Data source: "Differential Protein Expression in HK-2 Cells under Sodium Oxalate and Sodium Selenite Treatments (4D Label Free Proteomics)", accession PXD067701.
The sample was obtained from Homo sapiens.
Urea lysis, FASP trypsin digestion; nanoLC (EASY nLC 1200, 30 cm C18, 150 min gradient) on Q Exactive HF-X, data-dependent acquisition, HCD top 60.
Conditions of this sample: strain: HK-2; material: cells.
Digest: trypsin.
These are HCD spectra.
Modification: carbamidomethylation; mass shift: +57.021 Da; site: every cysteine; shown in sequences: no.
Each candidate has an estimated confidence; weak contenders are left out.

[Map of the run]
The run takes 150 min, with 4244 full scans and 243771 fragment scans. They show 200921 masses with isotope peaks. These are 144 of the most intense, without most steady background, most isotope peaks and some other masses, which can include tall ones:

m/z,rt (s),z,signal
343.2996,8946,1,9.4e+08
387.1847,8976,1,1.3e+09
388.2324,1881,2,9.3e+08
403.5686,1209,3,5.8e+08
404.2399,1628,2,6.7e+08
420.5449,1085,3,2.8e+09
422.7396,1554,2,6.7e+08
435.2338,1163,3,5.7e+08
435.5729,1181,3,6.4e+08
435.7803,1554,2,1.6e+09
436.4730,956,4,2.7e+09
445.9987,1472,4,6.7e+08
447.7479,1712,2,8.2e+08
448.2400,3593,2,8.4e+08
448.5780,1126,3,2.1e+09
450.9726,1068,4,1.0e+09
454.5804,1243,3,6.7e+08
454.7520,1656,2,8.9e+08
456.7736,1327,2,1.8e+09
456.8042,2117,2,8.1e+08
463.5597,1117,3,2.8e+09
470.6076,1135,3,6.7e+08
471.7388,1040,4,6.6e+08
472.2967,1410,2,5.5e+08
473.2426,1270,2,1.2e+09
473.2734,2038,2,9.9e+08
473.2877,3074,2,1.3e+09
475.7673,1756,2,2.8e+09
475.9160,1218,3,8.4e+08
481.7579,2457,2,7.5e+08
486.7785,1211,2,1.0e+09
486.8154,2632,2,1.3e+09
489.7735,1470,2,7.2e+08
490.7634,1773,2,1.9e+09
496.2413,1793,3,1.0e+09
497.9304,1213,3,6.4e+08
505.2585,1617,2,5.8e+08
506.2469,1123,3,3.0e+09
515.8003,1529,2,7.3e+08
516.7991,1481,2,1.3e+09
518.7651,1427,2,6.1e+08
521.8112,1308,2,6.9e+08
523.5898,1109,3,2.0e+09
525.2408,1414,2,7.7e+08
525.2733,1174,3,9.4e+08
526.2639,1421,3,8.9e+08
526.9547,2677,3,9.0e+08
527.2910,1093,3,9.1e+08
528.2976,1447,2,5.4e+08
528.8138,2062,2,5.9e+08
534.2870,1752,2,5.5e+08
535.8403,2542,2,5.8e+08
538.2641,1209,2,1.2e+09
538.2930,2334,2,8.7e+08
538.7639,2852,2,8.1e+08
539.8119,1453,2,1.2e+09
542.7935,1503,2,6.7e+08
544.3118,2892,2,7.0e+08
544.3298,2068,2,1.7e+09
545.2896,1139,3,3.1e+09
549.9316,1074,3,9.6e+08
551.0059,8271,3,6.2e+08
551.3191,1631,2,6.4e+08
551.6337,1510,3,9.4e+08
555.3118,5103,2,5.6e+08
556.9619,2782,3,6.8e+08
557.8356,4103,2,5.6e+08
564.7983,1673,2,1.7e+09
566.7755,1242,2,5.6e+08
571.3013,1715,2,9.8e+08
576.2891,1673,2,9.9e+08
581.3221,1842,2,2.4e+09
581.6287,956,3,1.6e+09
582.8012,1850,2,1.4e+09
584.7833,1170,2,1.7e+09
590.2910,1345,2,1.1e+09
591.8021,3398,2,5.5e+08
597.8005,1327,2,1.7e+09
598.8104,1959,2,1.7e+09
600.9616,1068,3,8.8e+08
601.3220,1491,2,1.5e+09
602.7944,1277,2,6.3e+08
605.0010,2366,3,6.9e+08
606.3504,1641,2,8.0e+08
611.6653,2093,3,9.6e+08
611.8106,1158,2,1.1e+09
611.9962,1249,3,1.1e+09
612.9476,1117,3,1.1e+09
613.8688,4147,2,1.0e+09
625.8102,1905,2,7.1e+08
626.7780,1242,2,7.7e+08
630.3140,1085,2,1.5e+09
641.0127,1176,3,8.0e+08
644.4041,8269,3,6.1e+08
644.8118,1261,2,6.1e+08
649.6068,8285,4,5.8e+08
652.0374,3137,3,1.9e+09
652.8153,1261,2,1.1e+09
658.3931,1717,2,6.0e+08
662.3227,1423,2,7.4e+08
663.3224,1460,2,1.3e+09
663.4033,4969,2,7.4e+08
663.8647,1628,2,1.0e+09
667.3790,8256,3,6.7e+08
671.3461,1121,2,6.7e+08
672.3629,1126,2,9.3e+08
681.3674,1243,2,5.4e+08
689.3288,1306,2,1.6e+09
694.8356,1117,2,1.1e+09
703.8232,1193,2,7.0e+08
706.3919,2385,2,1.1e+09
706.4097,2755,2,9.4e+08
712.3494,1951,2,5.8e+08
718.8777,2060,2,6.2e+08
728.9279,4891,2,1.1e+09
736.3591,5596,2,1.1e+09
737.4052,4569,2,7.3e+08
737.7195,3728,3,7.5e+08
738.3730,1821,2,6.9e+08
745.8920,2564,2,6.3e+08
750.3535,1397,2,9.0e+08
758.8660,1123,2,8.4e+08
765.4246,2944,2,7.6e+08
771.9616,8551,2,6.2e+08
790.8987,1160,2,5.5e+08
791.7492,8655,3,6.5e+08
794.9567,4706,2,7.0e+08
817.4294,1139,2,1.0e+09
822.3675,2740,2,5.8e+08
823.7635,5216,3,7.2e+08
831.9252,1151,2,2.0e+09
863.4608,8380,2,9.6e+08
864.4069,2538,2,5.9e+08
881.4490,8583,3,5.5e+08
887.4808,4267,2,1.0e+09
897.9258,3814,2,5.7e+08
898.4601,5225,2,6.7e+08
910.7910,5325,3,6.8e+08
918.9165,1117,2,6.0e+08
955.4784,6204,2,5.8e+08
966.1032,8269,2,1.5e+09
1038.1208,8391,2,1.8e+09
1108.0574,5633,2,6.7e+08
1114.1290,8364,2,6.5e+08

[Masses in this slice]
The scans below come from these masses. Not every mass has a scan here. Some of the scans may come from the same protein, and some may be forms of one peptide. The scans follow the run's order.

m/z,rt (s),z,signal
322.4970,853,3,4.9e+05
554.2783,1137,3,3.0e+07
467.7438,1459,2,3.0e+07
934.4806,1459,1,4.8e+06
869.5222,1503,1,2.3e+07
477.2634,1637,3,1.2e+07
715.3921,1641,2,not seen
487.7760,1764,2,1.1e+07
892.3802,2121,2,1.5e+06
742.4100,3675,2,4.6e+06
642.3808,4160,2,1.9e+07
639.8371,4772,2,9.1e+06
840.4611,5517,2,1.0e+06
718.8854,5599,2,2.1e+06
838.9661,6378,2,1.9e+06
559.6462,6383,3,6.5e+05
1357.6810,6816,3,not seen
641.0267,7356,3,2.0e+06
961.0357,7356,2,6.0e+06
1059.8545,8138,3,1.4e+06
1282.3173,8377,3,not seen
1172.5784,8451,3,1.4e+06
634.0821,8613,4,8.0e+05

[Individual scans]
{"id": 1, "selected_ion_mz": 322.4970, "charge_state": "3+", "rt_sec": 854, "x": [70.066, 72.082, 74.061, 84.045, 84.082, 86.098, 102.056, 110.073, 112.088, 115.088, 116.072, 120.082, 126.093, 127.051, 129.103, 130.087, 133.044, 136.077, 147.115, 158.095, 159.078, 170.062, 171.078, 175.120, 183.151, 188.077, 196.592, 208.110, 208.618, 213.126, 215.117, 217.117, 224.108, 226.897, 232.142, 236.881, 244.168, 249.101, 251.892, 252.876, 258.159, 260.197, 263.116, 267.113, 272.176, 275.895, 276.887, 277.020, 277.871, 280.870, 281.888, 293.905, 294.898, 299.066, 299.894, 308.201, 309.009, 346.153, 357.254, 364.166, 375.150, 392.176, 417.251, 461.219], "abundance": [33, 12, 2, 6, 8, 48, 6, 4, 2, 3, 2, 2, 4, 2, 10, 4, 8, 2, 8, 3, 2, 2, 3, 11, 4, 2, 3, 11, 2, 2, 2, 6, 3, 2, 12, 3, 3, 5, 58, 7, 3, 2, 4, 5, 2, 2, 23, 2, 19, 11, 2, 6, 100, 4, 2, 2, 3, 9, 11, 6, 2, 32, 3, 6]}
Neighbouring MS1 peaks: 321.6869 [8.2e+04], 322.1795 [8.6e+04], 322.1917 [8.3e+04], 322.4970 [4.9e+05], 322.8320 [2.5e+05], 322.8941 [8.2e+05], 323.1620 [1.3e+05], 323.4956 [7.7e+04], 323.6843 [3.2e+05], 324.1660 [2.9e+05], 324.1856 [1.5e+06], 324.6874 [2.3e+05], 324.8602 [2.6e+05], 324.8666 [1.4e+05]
Peptide candidates: {"EHPPLCGR": "almost certain, 99%"}
Peaks accounted for:
imm P: 70.066
imm E-H2O: 84.045
imm L/I: 86.098
a1: 102.056
imm H: 110.073
imm R-NH3: 112.088
imm C(cam): 133.044
y1-NH3: 158.095
y1: 175.120
y3-NH3++: 188.077
y3++: 196.592
y2-NH3: 215.117
y2: 232.142
b2-H2O: 249.101
b2: 267.113
int. PPL: 308.201
b3-H2O: 346.153
b3: 364.166
y3-NH3: 375.150
y3: 392.176
b4: 461.219

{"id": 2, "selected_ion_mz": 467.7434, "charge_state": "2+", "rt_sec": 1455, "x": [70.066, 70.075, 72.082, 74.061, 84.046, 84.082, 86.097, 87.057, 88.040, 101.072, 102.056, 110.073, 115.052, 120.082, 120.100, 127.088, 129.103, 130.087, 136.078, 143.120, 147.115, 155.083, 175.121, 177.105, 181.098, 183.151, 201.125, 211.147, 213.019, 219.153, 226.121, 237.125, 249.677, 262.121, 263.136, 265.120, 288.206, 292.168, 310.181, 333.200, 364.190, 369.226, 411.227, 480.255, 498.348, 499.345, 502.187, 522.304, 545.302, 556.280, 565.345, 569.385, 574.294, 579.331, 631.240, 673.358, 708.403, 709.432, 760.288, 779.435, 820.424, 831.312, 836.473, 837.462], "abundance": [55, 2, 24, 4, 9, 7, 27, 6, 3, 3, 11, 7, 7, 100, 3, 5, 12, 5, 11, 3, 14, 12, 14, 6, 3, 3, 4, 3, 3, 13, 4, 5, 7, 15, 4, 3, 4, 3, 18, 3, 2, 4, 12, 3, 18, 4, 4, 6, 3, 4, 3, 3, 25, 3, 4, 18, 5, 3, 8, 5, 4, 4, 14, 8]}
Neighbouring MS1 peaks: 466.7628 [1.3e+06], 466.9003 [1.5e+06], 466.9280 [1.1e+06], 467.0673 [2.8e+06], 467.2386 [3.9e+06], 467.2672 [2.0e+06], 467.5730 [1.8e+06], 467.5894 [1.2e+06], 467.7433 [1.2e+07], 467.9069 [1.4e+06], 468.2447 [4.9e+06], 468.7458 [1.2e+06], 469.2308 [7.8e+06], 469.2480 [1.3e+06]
Peptide candidates: {"GGFVYTYK": "almost certain, 99%"}
Peaks accounted for:
imm V: 72.082
imm T: 74.061
imm K-NH3: 84.082
a2: 87.057
b2: 115.052
imm F: 120.082
y1-H2O: 129.103
y1-NH3: 130.087
imm Y: 136.078
y1: 147.115
int. YT-CO: 237.125
b3: 262.121
int. YT: 265.120
y2-H2O: 292.168
y2: 310.181
int. VYT: 364.190
y3: 411.227
y4-H2O: 556.280
y4: 574.294
y5: 673.358
y6: 820.424

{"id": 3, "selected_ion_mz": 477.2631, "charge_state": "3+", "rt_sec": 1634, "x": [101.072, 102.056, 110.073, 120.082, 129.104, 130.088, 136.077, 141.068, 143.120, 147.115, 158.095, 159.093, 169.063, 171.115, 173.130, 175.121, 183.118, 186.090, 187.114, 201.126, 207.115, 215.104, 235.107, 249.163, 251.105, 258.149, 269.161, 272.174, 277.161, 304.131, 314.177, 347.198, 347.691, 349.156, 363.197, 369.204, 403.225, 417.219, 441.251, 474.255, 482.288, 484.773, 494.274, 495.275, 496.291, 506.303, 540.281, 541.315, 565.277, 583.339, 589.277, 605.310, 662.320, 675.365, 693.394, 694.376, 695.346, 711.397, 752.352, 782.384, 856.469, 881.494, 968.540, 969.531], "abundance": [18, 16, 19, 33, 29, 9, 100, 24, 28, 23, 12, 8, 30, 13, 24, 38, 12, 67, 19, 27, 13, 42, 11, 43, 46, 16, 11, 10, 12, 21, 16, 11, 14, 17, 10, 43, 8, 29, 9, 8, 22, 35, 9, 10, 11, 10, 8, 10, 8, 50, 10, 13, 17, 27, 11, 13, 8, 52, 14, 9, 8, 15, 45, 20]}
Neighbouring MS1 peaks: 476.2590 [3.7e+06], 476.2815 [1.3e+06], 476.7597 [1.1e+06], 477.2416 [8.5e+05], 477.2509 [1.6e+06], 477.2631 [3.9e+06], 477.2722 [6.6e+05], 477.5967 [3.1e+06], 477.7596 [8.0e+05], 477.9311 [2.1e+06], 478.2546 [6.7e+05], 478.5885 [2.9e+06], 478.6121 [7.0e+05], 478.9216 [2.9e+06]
Peptide candidates: {"ANYISGIQTIGHR": "almost certain, 99%"}
Peaks accounted for:
imm Q: 101.072
imm H: 110.073
imm Y: 136.077
int. GI-CO: 143.120
a2: 158.095
b2-NH3: 169.063
int. GI: 171.115
int. IS-CO: 173.130
y1: 175.121
b2: 186.090
int. IS: 201.126
int. ISG: 258.149
y6-H2O++: 347.198
y6-NH3++: 347.691
b3: 349.156
y3: 369.204
y4: 482.288
y9++: 484.773
y10++: 541.315
y5: 583.339
y6-H2O: 693.394
y6-NH3: 694.376
y6: 711.397
y9: 968.540

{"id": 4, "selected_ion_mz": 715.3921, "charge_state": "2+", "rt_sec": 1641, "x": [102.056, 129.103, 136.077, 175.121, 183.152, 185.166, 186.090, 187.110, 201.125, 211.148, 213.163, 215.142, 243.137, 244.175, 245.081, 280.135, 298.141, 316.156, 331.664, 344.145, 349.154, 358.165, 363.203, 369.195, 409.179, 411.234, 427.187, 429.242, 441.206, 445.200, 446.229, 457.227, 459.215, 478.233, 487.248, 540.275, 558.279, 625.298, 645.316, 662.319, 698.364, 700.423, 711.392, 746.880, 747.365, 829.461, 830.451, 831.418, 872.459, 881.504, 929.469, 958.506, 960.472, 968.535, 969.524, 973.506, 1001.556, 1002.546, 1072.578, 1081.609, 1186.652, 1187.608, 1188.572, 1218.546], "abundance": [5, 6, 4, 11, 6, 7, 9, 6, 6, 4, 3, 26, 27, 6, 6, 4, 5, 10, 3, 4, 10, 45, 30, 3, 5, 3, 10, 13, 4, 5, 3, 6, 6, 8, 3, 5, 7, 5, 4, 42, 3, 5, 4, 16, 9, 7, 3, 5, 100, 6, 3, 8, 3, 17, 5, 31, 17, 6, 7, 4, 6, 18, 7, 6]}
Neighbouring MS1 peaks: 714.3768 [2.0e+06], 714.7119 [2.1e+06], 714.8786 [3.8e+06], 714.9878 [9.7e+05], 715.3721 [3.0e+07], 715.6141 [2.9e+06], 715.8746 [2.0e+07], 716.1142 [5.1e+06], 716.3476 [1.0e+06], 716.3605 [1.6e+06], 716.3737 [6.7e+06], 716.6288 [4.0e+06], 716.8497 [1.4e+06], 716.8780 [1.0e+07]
The same neutral mass as scan 3, at another charge and at about the same time. Recurring here: that scan's b2, b3, y1, y3, y6 and y9.
Peptide candidates: {"ANYISGIQTIGHR": "more likely than not, 80%"}
Peaks accounted for:
imm Y: 136.077
y1: 175.121
b2: 186.090
b3: 349.154
y3: 369.195
y6: 711.392
y8: 881.504
y9: 968.535
y10: 1081.609

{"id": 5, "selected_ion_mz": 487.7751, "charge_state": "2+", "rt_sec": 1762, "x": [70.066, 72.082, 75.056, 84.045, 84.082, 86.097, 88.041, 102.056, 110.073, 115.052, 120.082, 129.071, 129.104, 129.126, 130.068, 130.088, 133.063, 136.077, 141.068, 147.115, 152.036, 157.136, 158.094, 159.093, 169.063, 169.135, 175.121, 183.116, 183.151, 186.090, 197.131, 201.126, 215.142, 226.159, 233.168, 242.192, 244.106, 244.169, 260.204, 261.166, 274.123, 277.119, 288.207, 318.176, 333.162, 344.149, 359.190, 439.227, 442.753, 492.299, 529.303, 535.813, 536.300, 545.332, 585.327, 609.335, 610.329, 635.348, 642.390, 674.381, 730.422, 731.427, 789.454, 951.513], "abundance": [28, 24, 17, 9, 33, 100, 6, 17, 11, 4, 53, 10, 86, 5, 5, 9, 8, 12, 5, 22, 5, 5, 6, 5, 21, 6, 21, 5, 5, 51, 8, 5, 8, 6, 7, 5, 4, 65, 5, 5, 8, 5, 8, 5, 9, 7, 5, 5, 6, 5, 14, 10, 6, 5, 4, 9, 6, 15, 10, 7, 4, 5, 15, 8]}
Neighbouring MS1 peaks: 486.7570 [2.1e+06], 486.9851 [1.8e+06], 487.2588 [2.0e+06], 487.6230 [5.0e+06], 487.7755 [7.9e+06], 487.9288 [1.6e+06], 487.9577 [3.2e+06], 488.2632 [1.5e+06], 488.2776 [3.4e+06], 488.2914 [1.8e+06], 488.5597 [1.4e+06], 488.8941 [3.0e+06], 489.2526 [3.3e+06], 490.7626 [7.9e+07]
Peptide candidates: {"GQFLAVDPK": "almost certain, 99%"}
Peaks accounted for:
imm P: 70.066
imm V: 72.082
imm Q-NH3: 84.045
imm K-NH3: 84.082
imm L/I: 86.097
imm D: 88.041
imm F: 120.082
y1-H2O: 129.104
y1-NH3: 130.088
y1: 147.115
a2: 158.094
b2-NH3: 169.063
b2: 186.090
y2-H2O: 226.159
y2: 244.169
b3: 333.162
y5: 529.303
y6: 642.390
y7: 789.454

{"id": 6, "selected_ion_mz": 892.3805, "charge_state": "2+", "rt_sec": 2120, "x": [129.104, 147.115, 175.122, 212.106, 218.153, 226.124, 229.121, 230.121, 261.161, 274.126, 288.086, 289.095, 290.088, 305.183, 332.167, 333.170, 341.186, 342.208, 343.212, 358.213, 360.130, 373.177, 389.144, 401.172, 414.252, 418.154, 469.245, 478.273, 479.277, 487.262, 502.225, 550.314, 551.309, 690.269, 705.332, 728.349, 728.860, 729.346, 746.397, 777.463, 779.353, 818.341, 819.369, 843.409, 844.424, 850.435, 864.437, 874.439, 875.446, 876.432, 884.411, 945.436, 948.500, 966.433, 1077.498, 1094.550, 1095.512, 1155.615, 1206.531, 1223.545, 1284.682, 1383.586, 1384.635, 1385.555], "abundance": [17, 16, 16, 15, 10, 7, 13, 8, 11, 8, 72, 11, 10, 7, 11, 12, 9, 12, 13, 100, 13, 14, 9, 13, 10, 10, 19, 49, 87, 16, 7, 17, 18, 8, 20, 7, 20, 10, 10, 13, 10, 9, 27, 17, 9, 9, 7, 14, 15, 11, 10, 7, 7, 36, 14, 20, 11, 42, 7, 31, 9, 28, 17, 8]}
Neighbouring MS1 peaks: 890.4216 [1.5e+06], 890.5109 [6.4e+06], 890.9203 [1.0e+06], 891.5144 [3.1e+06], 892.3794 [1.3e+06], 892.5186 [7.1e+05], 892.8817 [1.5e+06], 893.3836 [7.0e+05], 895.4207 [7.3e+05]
Peptide candidates: {"DGDLCEQFNSMEPNK": "almost certain, 99%"}
Peaks accounted for:
y1-H2O: 129.104
y1: 147.115
y2: 261.161
b3: 288.086
y3-NH3: 341.186
y3: 358.213
a4: 373.177
b4: 401.172
y4-H2O: 469.245
y4: 487.262
y6: 705.332
y7: 819.369
y10-NH3: 1206.531
y10: 1223.545
y11: 1383.586

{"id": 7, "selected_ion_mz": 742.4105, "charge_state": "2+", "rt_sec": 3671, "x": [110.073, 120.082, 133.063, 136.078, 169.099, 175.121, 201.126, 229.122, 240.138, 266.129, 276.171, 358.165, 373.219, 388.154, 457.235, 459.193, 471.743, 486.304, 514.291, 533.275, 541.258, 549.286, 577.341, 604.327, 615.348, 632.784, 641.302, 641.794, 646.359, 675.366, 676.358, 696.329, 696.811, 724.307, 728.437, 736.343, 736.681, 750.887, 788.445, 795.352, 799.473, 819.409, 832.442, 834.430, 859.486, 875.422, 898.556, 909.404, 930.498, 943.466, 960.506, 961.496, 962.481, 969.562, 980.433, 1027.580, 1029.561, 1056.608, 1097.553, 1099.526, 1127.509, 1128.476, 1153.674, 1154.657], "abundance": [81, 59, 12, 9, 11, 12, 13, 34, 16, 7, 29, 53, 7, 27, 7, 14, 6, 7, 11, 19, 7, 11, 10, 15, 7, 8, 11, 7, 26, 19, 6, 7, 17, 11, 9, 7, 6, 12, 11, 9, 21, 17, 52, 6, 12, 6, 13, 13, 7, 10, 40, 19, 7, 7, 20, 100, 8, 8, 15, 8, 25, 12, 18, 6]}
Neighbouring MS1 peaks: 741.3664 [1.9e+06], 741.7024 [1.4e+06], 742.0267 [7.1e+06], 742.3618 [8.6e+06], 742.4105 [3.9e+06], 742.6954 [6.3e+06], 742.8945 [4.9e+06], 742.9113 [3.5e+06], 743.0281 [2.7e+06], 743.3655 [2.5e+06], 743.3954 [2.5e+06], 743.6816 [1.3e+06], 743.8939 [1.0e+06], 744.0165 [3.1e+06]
Peptide candidates: {"VEEVPAAIAPFQGR": "almost certain, 99%"}
Peaks accounted for:
imm F: 120.082
y1: 175.121
a2: 201.126
b2: 229.122
int. PAA: 240.138
b3: 358.165
b4: 457.235
y10++: 514.291
y5: 604.327
y6: 675.366
y7: 788.445
y8: 859.486
y10: 1027.580

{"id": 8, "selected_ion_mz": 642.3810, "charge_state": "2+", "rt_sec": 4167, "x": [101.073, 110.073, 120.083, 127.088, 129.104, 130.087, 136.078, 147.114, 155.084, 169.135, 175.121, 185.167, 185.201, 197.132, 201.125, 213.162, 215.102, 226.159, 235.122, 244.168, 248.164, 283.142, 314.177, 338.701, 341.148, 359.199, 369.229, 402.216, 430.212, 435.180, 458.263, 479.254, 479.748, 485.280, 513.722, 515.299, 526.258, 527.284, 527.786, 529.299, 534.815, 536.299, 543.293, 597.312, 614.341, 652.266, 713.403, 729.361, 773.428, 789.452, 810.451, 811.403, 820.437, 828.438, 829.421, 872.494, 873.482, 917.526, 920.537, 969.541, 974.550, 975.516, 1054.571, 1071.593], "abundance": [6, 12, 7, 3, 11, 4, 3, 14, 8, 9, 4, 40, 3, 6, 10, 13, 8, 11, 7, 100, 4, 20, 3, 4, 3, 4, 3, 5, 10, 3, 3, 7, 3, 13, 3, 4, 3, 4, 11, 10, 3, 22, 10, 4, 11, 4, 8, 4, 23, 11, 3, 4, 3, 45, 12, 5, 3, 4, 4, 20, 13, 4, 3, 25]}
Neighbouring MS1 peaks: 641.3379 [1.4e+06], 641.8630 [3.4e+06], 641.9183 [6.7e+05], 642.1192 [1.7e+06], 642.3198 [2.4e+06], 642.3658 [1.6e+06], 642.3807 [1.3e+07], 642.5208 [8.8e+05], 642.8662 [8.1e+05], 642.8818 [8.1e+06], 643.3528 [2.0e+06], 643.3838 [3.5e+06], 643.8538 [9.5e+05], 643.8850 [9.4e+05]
Compared with scan 5, this peptide measures about 309.21 Da heavier. Shared peaks include scan 5's y1, y2, y5 and y7.
Peptide candidates: {"IVPGQFLAVDPK": "almost certain, 99%"}
Peaks accounted for:
imm Q: 101.073
imm F: 120.083
int. PG-CO: 127.088
y1-H2O: 129.104
y1-NH3: 130.087
y1: 147.114
int. PG: 155.084
int. VP-CO: 169.135
a2: 185.167
int. VP: 197.132
b2: 213.162
int. VD: 215.102
y2-H2O: 226.159
y2: 244.168
int. PGQ: 283.142
y3: 359.199
int. PGQF: 430.212
y4: 458.263
y9-NH3++: 479.254
y10-H2O++: 527.284
y10-NH3++: 527.786
y5: 529.299
y10++: 536.299
int. PGQFL: 543.293
y7: 789.452
y8: 917.526
y9: 974.550
y10-NH3: 1054.571
y10: 1071.593

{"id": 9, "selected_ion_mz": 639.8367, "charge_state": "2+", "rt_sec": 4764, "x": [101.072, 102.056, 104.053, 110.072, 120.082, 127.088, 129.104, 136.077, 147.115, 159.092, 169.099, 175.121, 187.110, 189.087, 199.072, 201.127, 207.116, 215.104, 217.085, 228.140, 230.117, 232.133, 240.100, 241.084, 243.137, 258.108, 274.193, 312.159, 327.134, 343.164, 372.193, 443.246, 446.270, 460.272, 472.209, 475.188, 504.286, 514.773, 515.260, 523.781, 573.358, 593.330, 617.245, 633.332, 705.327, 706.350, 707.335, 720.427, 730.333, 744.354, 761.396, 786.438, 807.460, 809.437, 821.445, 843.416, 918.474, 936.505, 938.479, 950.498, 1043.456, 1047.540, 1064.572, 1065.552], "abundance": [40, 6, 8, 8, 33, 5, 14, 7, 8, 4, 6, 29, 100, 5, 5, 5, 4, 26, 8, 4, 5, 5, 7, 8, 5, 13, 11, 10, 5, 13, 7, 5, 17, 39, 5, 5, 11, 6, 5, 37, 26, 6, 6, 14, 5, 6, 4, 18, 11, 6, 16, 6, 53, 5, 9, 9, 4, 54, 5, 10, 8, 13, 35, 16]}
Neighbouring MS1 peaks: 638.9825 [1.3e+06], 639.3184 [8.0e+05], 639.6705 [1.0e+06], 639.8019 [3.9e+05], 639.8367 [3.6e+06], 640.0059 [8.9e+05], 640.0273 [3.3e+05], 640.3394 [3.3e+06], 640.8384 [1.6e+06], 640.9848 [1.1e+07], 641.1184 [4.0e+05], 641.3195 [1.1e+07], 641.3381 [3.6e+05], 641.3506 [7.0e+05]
Peptide candidates: {"DVQESFIWVR": "almost certain, 99%"}
Peaks accounted for:
imm Q: 101.072
imm E: 102.056
imm F: 120.082
imm W: 159.092
y1: 175.121
a2: 187.110
int. ES-CO: 189.087
int. ES-H2O: 199.072
b2: 215.104
int. ES: 217.085
y2: 274.193
b3: 343.164
y3-NH3: 443.246
y3: 460.272
b4: 472.209
y8-H2O++: 523.781
y4: 573.358
y5: 720.427
y6: 807.460
y7: 936.505
y8-NH3: 1047.540
y8: 1064.572

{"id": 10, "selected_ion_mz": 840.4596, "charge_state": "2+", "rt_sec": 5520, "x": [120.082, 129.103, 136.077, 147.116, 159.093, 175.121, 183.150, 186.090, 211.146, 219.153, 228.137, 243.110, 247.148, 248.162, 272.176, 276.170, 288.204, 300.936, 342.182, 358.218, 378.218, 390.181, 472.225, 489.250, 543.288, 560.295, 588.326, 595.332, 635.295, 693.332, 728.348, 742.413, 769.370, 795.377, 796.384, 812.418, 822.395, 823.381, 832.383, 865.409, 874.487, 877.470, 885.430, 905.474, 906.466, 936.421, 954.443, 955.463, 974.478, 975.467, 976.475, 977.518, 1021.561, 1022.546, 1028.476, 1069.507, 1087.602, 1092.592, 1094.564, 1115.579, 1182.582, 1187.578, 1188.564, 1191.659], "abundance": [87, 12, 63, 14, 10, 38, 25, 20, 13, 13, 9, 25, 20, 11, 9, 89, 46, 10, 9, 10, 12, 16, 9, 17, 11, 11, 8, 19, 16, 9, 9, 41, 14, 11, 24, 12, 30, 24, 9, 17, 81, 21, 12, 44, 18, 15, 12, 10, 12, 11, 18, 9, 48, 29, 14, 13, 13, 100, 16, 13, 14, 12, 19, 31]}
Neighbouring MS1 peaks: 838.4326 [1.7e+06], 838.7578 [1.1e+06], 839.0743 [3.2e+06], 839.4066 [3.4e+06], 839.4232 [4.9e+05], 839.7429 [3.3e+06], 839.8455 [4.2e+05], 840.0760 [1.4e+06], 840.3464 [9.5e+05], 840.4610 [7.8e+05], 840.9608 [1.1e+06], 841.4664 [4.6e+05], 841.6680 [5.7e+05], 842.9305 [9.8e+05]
Peptide candidates: {"VFNQVAFPLQYTPR": "almost certain, 99%"}
Peaks accounted for:
imm F: 120.082
imm Y: 136.077
y1: 175.121
a2: 219.153
b2: 247.148
y2: 272.176
int. NQV: 342.182
int. FPL: 358.218
int. FNQ: 390.181
b4-NH3: 472.225
b4: 489.250
b5: 588.326
y7: 874.487
y8: 1021.561
y9: 1092.592
y10: 1191.659

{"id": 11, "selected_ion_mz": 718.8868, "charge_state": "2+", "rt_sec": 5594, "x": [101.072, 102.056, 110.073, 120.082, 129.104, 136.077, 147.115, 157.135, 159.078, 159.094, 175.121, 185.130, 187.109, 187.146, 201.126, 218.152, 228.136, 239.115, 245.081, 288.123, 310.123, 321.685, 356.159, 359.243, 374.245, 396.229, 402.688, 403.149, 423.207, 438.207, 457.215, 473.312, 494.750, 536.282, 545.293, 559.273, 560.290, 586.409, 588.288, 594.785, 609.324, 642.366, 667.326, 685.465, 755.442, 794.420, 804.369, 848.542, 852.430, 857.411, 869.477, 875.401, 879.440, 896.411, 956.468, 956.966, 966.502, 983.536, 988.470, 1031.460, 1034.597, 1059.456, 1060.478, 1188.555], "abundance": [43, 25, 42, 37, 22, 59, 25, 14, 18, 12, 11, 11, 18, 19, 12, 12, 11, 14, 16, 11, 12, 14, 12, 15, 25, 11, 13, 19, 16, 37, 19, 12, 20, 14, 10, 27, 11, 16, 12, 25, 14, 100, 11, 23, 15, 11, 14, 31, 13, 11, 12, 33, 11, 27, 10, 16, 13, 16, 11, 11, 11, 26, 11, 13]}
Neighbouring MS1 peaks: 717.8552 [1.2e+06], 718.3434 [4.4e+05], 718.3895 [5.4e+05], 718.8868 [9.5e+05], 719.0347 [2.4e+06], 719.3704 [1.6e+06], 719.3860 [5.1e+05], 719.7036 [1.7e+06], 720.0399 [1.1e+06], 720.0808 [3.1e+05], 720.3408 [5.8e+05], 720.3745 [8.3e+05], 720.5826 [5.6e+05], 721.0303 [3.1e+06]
Peptide candidates: {"TGEDWYVLVGVAK": "almost certain, 99%"}
Peaks accounted for:
imm E: 102.056
y1-H2O: 129.104
imm Y: 136.077
y1: 147.115
b2: 159.078
imm W: 159.094
y2-NH3: 201.126
y2: 218.152
b3: 288.123
y4: 374.245
b4: 403.149
y5: 473.312
y7: 685.465

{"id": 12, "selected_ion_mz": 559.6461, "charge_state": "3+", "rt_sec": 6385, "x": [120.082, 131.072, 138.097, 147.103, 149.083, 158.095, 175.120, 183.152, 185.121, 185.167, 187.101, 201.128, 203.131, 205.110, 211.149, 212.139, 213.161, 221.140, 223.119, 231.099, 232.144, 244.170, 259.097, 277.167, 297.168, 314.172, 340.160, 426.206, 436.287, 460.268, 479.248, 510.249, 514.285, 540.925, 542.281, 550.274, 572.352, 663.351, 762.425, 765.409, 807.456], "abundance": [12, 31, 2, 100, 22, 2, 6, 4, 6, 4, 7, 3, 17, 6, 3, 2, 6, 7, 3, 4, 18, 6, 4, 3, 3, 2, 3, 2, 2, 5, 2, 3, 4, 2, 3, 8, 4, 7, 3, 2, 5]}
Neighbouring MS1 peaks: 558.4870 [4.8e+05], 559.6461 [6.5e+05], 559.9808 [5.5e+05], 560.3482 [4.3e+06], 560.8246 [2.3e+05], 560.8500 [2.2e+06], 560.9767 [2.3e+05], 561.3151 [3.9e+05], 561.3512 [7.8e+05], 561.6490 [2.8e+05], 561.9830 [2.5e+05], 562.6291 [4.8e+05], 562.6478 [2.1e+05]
Against scan 9, the neutral mass is about 398.26 Da heavier. The peaks in common include that scan's y1, y3 and y6.
Peptide candidates: {"VIVSDVQESFIWVR": "highly likely, 90%"}
Peaks accounted for:
imm F: 120.082
y1-NH3: 158.095
y1: 175.120
a2: 185.167
b2: 213.161
y3: 460.268
b5: 514.285
y6: 807.456

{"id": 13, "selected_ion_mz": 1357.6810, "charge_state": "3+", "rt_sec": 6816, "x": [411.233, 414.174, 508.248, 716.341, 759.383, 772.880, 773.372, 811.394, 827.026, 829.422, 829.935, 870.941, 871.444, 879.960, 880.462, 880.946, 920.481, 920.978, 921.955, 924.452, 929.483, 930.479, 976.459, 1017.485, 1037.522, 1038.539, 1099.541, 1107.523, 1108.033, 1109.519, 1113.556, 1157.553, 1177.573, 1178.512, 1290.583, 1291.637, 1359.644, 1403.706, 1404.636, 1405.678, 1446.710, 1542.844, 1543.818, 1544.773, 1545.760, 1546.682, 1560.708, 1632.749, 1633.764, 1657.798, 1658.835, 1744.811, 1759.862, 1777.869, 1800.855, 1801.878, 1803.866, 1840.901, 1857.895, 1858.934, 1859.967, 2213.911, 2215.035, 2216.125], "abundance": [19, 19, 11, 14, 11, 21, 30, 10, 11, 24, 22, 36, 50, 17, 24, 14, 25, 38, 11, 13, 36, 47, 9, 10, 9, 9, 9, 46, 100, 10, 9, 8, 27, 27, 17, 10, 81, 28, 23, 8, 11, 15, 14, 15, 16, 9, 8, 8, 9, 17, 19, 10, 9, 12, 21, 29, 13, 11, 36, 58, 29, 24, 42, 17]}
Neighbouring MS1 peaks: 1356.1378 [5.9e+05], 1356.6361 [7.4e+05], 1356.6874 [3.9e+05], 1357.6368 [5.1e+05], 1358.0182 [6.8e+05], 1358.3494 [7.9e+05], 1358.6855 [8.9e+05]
Peptide candidates: {"KYSEPLEEHGNFLITVPGGSDGPSGVLICSENYITYK": "highly likely, 90%"}
Peaks accounted for:
b4: 508.248
b12++: 716.341
b13++: 772.880
b14++: 829.422
b15-H2O++: 870.941
b15-H2O++ 13C: 871.444
b16-H2O++: 920.481
b16-H2O++ 13C: 920.978
b16++: 929.483
b8: 976.459
y8: 1017.485
y21++: 1107.523
y21++ 13C: 1108.033
y10: 1290.583
y11: 1403.706
b14: 1657.798
y16: 1800.855
b16-NH3: 1840.901

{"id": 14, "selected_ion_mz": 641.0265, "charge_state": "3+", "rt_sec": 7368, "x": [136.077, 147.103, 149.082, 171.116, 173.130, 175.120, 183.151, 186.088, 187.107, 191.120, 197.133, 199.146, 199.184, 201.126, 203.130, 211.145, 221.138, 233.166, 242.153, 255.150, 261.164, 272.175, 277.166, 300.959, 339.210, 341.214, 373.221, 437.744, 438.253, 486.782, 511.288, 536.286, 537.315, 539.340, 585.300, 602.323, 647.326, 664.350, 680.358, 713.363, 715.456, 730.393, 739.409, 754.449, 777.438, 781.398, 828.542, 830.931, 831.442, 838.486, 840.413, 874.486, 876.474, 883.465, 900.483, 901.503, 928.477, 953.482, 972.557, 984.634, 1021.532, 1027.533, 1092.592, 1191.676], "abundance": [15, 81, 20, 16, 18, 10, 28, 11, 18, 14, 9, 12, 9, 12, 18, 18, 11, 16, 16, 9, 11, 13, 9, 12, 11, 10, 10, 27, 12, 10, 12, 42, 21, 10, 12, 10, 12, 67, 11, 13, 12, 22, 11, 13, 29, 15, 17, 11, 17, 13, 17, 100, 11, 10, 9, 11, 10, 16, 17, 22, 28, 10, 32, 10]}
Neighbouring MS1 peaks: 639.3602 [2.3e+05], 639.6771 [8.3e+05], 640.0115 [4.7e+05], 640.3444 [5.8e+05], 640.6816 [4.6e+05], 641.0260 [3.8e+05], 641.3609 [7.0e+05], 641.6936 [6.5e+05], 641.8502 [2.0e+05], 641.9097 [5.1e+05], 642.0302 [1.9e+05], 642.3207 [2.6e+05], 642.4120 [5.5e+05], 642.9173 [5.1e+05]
Relative to scan 10, this peptide measures about 241.15 Da heavier. Shared peaks include scan 10's y1, y2, y7, y9 and y10. Shifted by that mass: scan 10's b4 to 730.393 (b7 here).
Peptide candidates: {"LGAVFNQVAFPLQYTPR": "almost certain, 99%"}
Peaks accounted for:
imm Y: 136.077
b2: 171.116
y1: 175.120
int. PL-CO: 183.151
int. PL: 211.145
b3: 242.153
y2-NH3: 255.150
y2: 272.175
b4: 341.214
y3: 373.221
y7++: 437.744
y8++: 511.288
y4: 536.286
b6-NH3: 585.300
b6: 602.323
y5-NH3: 647.326
y5: 664.350
b7-NH3: 713.363
b7: 730.393
y6: 777.438
y14-H2O++: 831.442
y7: 874.486
b9-NH3: 883.465
b9: 900.483
y8: 1021.532
y9: 1092.592
y10: 1191.676

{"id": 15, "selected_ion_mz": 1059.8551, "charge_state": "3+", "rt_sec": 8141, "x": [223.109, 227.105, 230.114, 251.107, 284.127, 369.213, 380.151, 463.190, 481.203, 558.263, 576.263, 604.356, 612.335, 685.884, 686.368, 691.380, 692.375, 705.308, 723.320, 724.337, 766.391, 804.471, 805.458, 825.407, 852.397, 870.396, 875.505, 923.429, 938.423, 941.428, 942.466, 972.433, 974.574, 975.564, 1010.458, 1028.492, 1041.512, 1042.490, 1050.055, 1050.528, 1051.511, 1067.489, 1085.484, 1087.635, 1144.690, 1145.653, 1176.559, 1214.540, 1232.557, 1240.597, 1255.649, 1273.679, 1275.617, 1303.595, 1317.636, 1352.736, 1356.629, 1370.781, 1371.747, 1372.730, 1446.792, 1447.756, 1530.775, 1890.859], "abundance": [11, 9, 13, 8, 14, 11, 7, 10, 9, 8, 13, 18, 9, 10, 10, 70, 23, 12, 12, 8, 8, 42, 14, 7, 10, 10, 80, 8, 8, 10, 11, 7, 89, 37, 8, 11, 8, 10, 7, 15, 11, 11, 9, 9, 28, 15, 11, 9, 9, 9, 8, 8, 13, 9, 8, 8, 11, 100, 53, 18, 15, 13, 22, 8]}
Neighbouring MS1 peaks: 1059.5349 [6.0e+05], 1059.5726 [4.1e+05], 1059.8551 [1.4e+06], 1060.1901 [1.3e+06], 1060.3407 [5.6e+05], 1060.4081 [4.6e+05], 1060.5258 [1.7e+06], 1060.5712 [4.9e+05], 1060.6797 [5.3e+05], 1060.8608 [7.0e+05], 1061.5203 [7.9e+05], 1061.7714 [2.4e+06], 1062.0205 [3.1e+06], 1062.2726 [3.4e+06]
Peptide candidates: {"SYETLEFASGFASEQCPEGIVAISTNTLR": "almost certain, 99%"}
Peaks accounted for:
a2: 223.109
int. PE: 227.105
b2: 251.107
int. PEG: 284.127
b3: 380.151
b4-H2O: 463.190
b4: 481.203
b5-H2O: 576.263
y5: 604.356
y13++: 685.884
y6: 691.380
b6-H2O: 705.308
b6: 723.320
y7: 804.471
b7-H2O: 852.397
b7: 870.396
y8: 875.505
b8-H2O: 923.429
b8: 941.428
y9: 974.574
b9-H2O: 1010.458
b10-H2O: 1067.489
b10: 1085.484
y10: 1087.635
y11: 1144.690
b11-H2O: 1214.540
b11: 1232.557
b12: 1303.595
y13-H2O: 1352.736
y13: 1370.781
y14: 1530.775

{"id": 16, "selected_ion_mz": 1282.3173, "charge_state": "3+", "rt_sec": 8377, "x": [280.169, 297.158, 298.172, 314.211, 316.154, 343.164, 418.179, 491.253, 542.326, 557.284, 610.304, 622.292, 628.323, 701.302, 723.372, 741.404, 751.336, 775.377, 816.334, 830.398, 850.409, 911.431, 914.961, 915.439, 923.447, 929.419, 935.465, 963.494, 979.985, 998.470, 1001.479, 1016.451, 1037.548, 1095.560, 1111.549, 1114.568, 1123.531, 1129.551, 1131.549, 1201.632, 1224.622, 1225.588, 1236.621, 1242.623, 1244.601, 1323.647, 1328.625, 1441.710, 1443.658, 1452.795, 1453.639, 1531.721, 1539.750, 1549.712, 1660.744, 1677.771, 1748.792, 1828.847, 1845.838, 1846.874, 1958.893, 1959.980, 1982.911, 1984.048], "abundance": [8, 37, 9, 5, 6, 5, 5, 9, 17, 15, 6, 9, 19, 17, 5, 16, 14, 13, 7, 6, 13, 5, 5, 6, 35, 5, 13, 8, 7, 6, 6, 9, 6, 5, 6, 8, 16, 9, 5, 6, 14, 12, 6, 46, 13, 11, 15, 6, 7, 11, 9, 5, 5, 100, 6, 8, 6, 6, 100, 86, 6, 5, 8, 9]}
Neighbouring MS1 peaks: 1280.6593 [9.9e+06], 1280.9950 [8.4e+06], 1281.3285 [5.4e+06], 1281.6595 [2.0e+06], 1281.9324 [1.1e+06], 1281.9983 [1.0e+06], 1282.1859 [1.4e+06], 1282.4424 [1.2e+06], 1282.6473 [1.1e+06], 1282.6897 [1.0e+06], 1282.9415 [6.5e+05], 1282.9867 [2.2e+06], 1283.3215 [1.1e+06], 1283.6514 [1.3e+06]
Peptide candidates: {"IISLDPSDCLQPLSM[+15.9949]QALPAQPESLCIVEMGGTEK picked at isotope +1": "more likely than not, 75%", "IISLDPSDCLQPLSM[+15.9949]QALPAQ[+0.9840]PESLCIVEMGGTEK": "less likely, 5%"}
Either deamidation, or the instrument picked a heavier isotope.
Peaks accounted for, assuming the first:
int. PAQ: 297.158
b3: 314.211
int. SLD: 316.154
y5: 491.253
b5: 542.326
y11-NH3++: 610.304
y6: 622.292
int. PSDCLQ: 701.302
y7: 751.336
y14++: 775.377
y15-H2O++: 830.398
y8: 850.409
y17++: 923.447
y9: 963.494
y18++: 979.985
b9: 1001.479
b10: 1114.568
y10: 1123.531
b11-H2O: 1224.622
b11-NH3: 1225.588
y11: 1236.621
b11: 1242.623
y23-NH3++: 1244.601
y12: 1323.647
y14-H2O: 1531.721
y14: 1549.712
y15-NH3: 1660.744
y15: 1677.771
y17-NH3: 1828.847

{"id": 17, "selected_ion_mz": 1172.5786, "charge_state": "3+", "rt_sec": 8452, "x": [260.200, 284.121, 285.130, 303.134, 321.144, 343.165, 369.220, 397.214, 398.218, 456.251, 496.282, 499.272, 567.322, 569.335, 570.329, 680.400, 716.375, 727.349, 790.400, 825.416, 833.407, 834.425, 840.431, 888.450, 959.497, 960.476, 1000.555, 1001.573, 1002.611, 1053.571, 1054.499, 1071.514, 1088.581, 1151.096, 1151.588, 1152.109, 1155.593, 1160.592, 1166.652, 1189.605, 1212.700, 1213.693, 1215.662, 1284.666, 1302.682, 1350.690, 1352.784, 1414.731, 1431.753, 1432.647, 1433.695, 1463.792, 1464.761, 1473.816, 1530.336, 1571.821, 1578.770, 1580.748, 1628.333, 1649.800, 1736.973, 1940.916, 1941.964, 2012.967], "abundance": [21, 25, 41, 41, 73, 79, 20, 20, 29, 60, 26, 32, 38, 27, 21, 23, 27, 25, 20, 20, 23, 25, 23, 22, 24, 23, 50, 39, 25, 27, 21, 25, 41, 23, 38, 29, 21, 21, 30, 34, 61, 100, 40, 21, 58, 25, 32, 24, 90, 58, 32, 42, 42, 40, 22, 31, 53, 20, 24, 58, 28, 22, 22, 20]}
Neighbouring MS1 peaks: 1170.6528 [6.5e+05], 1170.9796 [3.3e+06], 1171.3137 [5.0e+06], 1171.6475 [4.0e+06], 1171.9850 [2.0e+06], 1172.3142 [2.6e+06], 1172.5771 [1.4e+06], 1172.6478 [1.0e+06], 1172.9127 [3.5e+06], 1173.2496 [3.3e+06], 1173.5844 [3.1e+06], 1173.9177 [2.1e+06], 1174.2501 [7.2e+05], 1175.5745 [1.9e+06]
Peptide candidates: {"FHLTPLSYETLEFASGFASEQCPEGIVAISTN": "highly likely, 90%"}
Peaks accounted for:
b2: 285.130
y3-H2O: 303.134
y3: 321.144
b3: 398.218
b4: 499.272
b12++: 716.375
b14++: 825.416
b16-H2O++: 888.450
b8: 959.497
b10: 1189.605
b11-H2O: 1284.666
b11: 1302.682
b13: 1578.770
b14: 1649.800
b17: 1940.916

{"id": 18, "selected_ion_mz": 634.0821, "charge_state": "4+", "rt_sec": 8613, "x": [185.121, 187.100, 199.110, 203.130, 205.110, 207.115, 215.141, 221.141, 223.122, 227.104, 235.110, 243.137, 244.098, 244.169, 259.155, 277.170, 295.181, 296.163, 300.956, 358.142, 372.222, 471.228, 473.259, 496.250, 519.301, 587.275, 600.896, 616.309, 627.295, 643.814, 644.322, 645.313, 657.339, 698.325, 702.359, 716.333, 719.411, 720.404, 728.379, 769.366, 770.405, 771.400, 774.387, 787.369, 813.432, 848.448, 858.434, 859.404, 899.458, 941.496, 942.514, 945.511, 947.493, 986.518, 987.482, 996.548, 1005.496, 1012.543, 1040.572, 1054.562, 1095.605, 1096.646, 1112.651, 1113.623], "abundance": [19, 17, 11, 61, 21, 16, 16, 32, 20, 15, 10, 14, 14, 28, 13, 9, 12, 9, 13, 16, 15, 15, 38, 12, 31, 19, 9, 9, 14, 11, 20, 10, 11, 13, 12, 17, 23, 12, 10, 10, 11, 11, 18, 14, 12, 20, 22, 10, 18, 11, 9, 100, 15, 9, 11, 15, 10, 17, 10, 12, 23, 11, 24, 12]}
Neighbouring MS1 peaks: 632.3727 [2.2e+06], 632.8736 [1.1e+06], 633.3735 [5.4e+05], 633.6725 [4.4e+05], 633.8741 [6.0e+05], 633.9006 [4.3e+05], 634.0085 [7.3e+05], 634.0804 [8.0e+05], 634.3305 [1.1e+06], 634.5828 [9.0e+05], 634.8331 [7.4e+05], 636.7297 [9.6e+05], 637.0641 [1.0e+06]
Peptide candidates: {"ELAAEMAAAFLNENLPESIFGAPK": "highly likely, 90%"}
Peaks accounted for:
a2: 215.141
b2: 243.137
y2: 244.169
b3-H2O: 296.163
y4: 372.222
y9++: 473.259
b5-H2O: 496.250
y5: 519.301
b6-H2O: 627.295
b7-H2O: 698.325
b7: 716.333
y7: 719.411
b8-H2O: 769.366
b8: 787.369
y8: 848.448
y9: 945.511
b10-H2O: 987.482
b10: 1005.496
y10-H2O: 1040.572

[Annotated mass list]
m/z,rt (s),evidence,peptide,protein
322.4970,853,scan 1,EHPPLCGR,SF3B3
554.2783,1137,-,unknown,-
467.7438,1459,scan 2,GGFVYTYK,SF3B3
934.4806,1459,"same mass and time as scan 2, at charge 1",GGFVYTYK,SF3B3
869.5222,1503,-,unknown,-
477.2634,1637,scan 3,ANYISGIQTIGHR,SF3B3
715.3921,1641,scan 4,ANYISGIQTIGHR (uncertain),"SF3B3, if the peptide is right"
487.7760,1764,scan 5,GQFLAVDPK,SF3B3
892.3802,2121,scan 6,DGDLCEQFNSMEPNK,SF3B3
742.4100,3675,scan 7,VEEVPAAIAPFQGR,SF3B3
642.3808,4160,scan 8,IVPGQFLAVDPK,SF3B3
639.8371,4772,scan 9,DVQESFIWVR,SF3B3
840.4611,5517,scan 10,VFNQVAFPLQYTPR,SF3B3
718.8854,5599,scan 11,TGEDWYVLVGVAK,SF3B3
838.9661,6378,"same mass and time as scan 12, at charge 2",VIVSDVQESFIWVR,SF3B3
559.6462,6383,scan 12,VIVSDVQESFIWVR,SF3B3
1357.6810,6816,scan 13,KYSEPLEEHGNFLITVPGGSDGPSGVLICSENYITYK,SF3B3
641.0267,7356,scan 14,LGAVFNQVAFPLQYTPR,SF3B3
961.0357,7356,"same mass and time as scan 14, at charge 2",LGAVFNQVAFPLQYTPR,SF3B3
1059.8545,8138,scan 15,SYETLEFASGFASEQCPEGIVAISTNTLR,SF3B3
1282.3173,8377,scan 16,IISLDPSDCLQPLSM[+15.9949]QALPAQPESLCIVEMGGTEK picked at isotope +1 (uncertain),SF3B3
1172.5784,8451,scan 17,FHLTPLSYETLEFASGFASEQCPEGIVAISTN,SF3B3
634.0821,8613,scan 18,ELAAEMAAAFLNENLPESIFGAPK,SF3B3

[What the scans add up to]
- Scans 1, 2, 3, 5, 6, 7, 8, 9, 10, 11, 12, 13, 14, 15, 16, 17 and 18: 17 peptides of Splicing factor 3B subunit 3 (SF3B3, Q15393). These scans cover residues 115-126, 223-259, 616-650, 729-763, 770-786, 833-856, 899-911, 922-929, 945-958, 987-1013, 1151-1158 and 1175-1189 of its 1217 residues. Scan 4 may belong here too.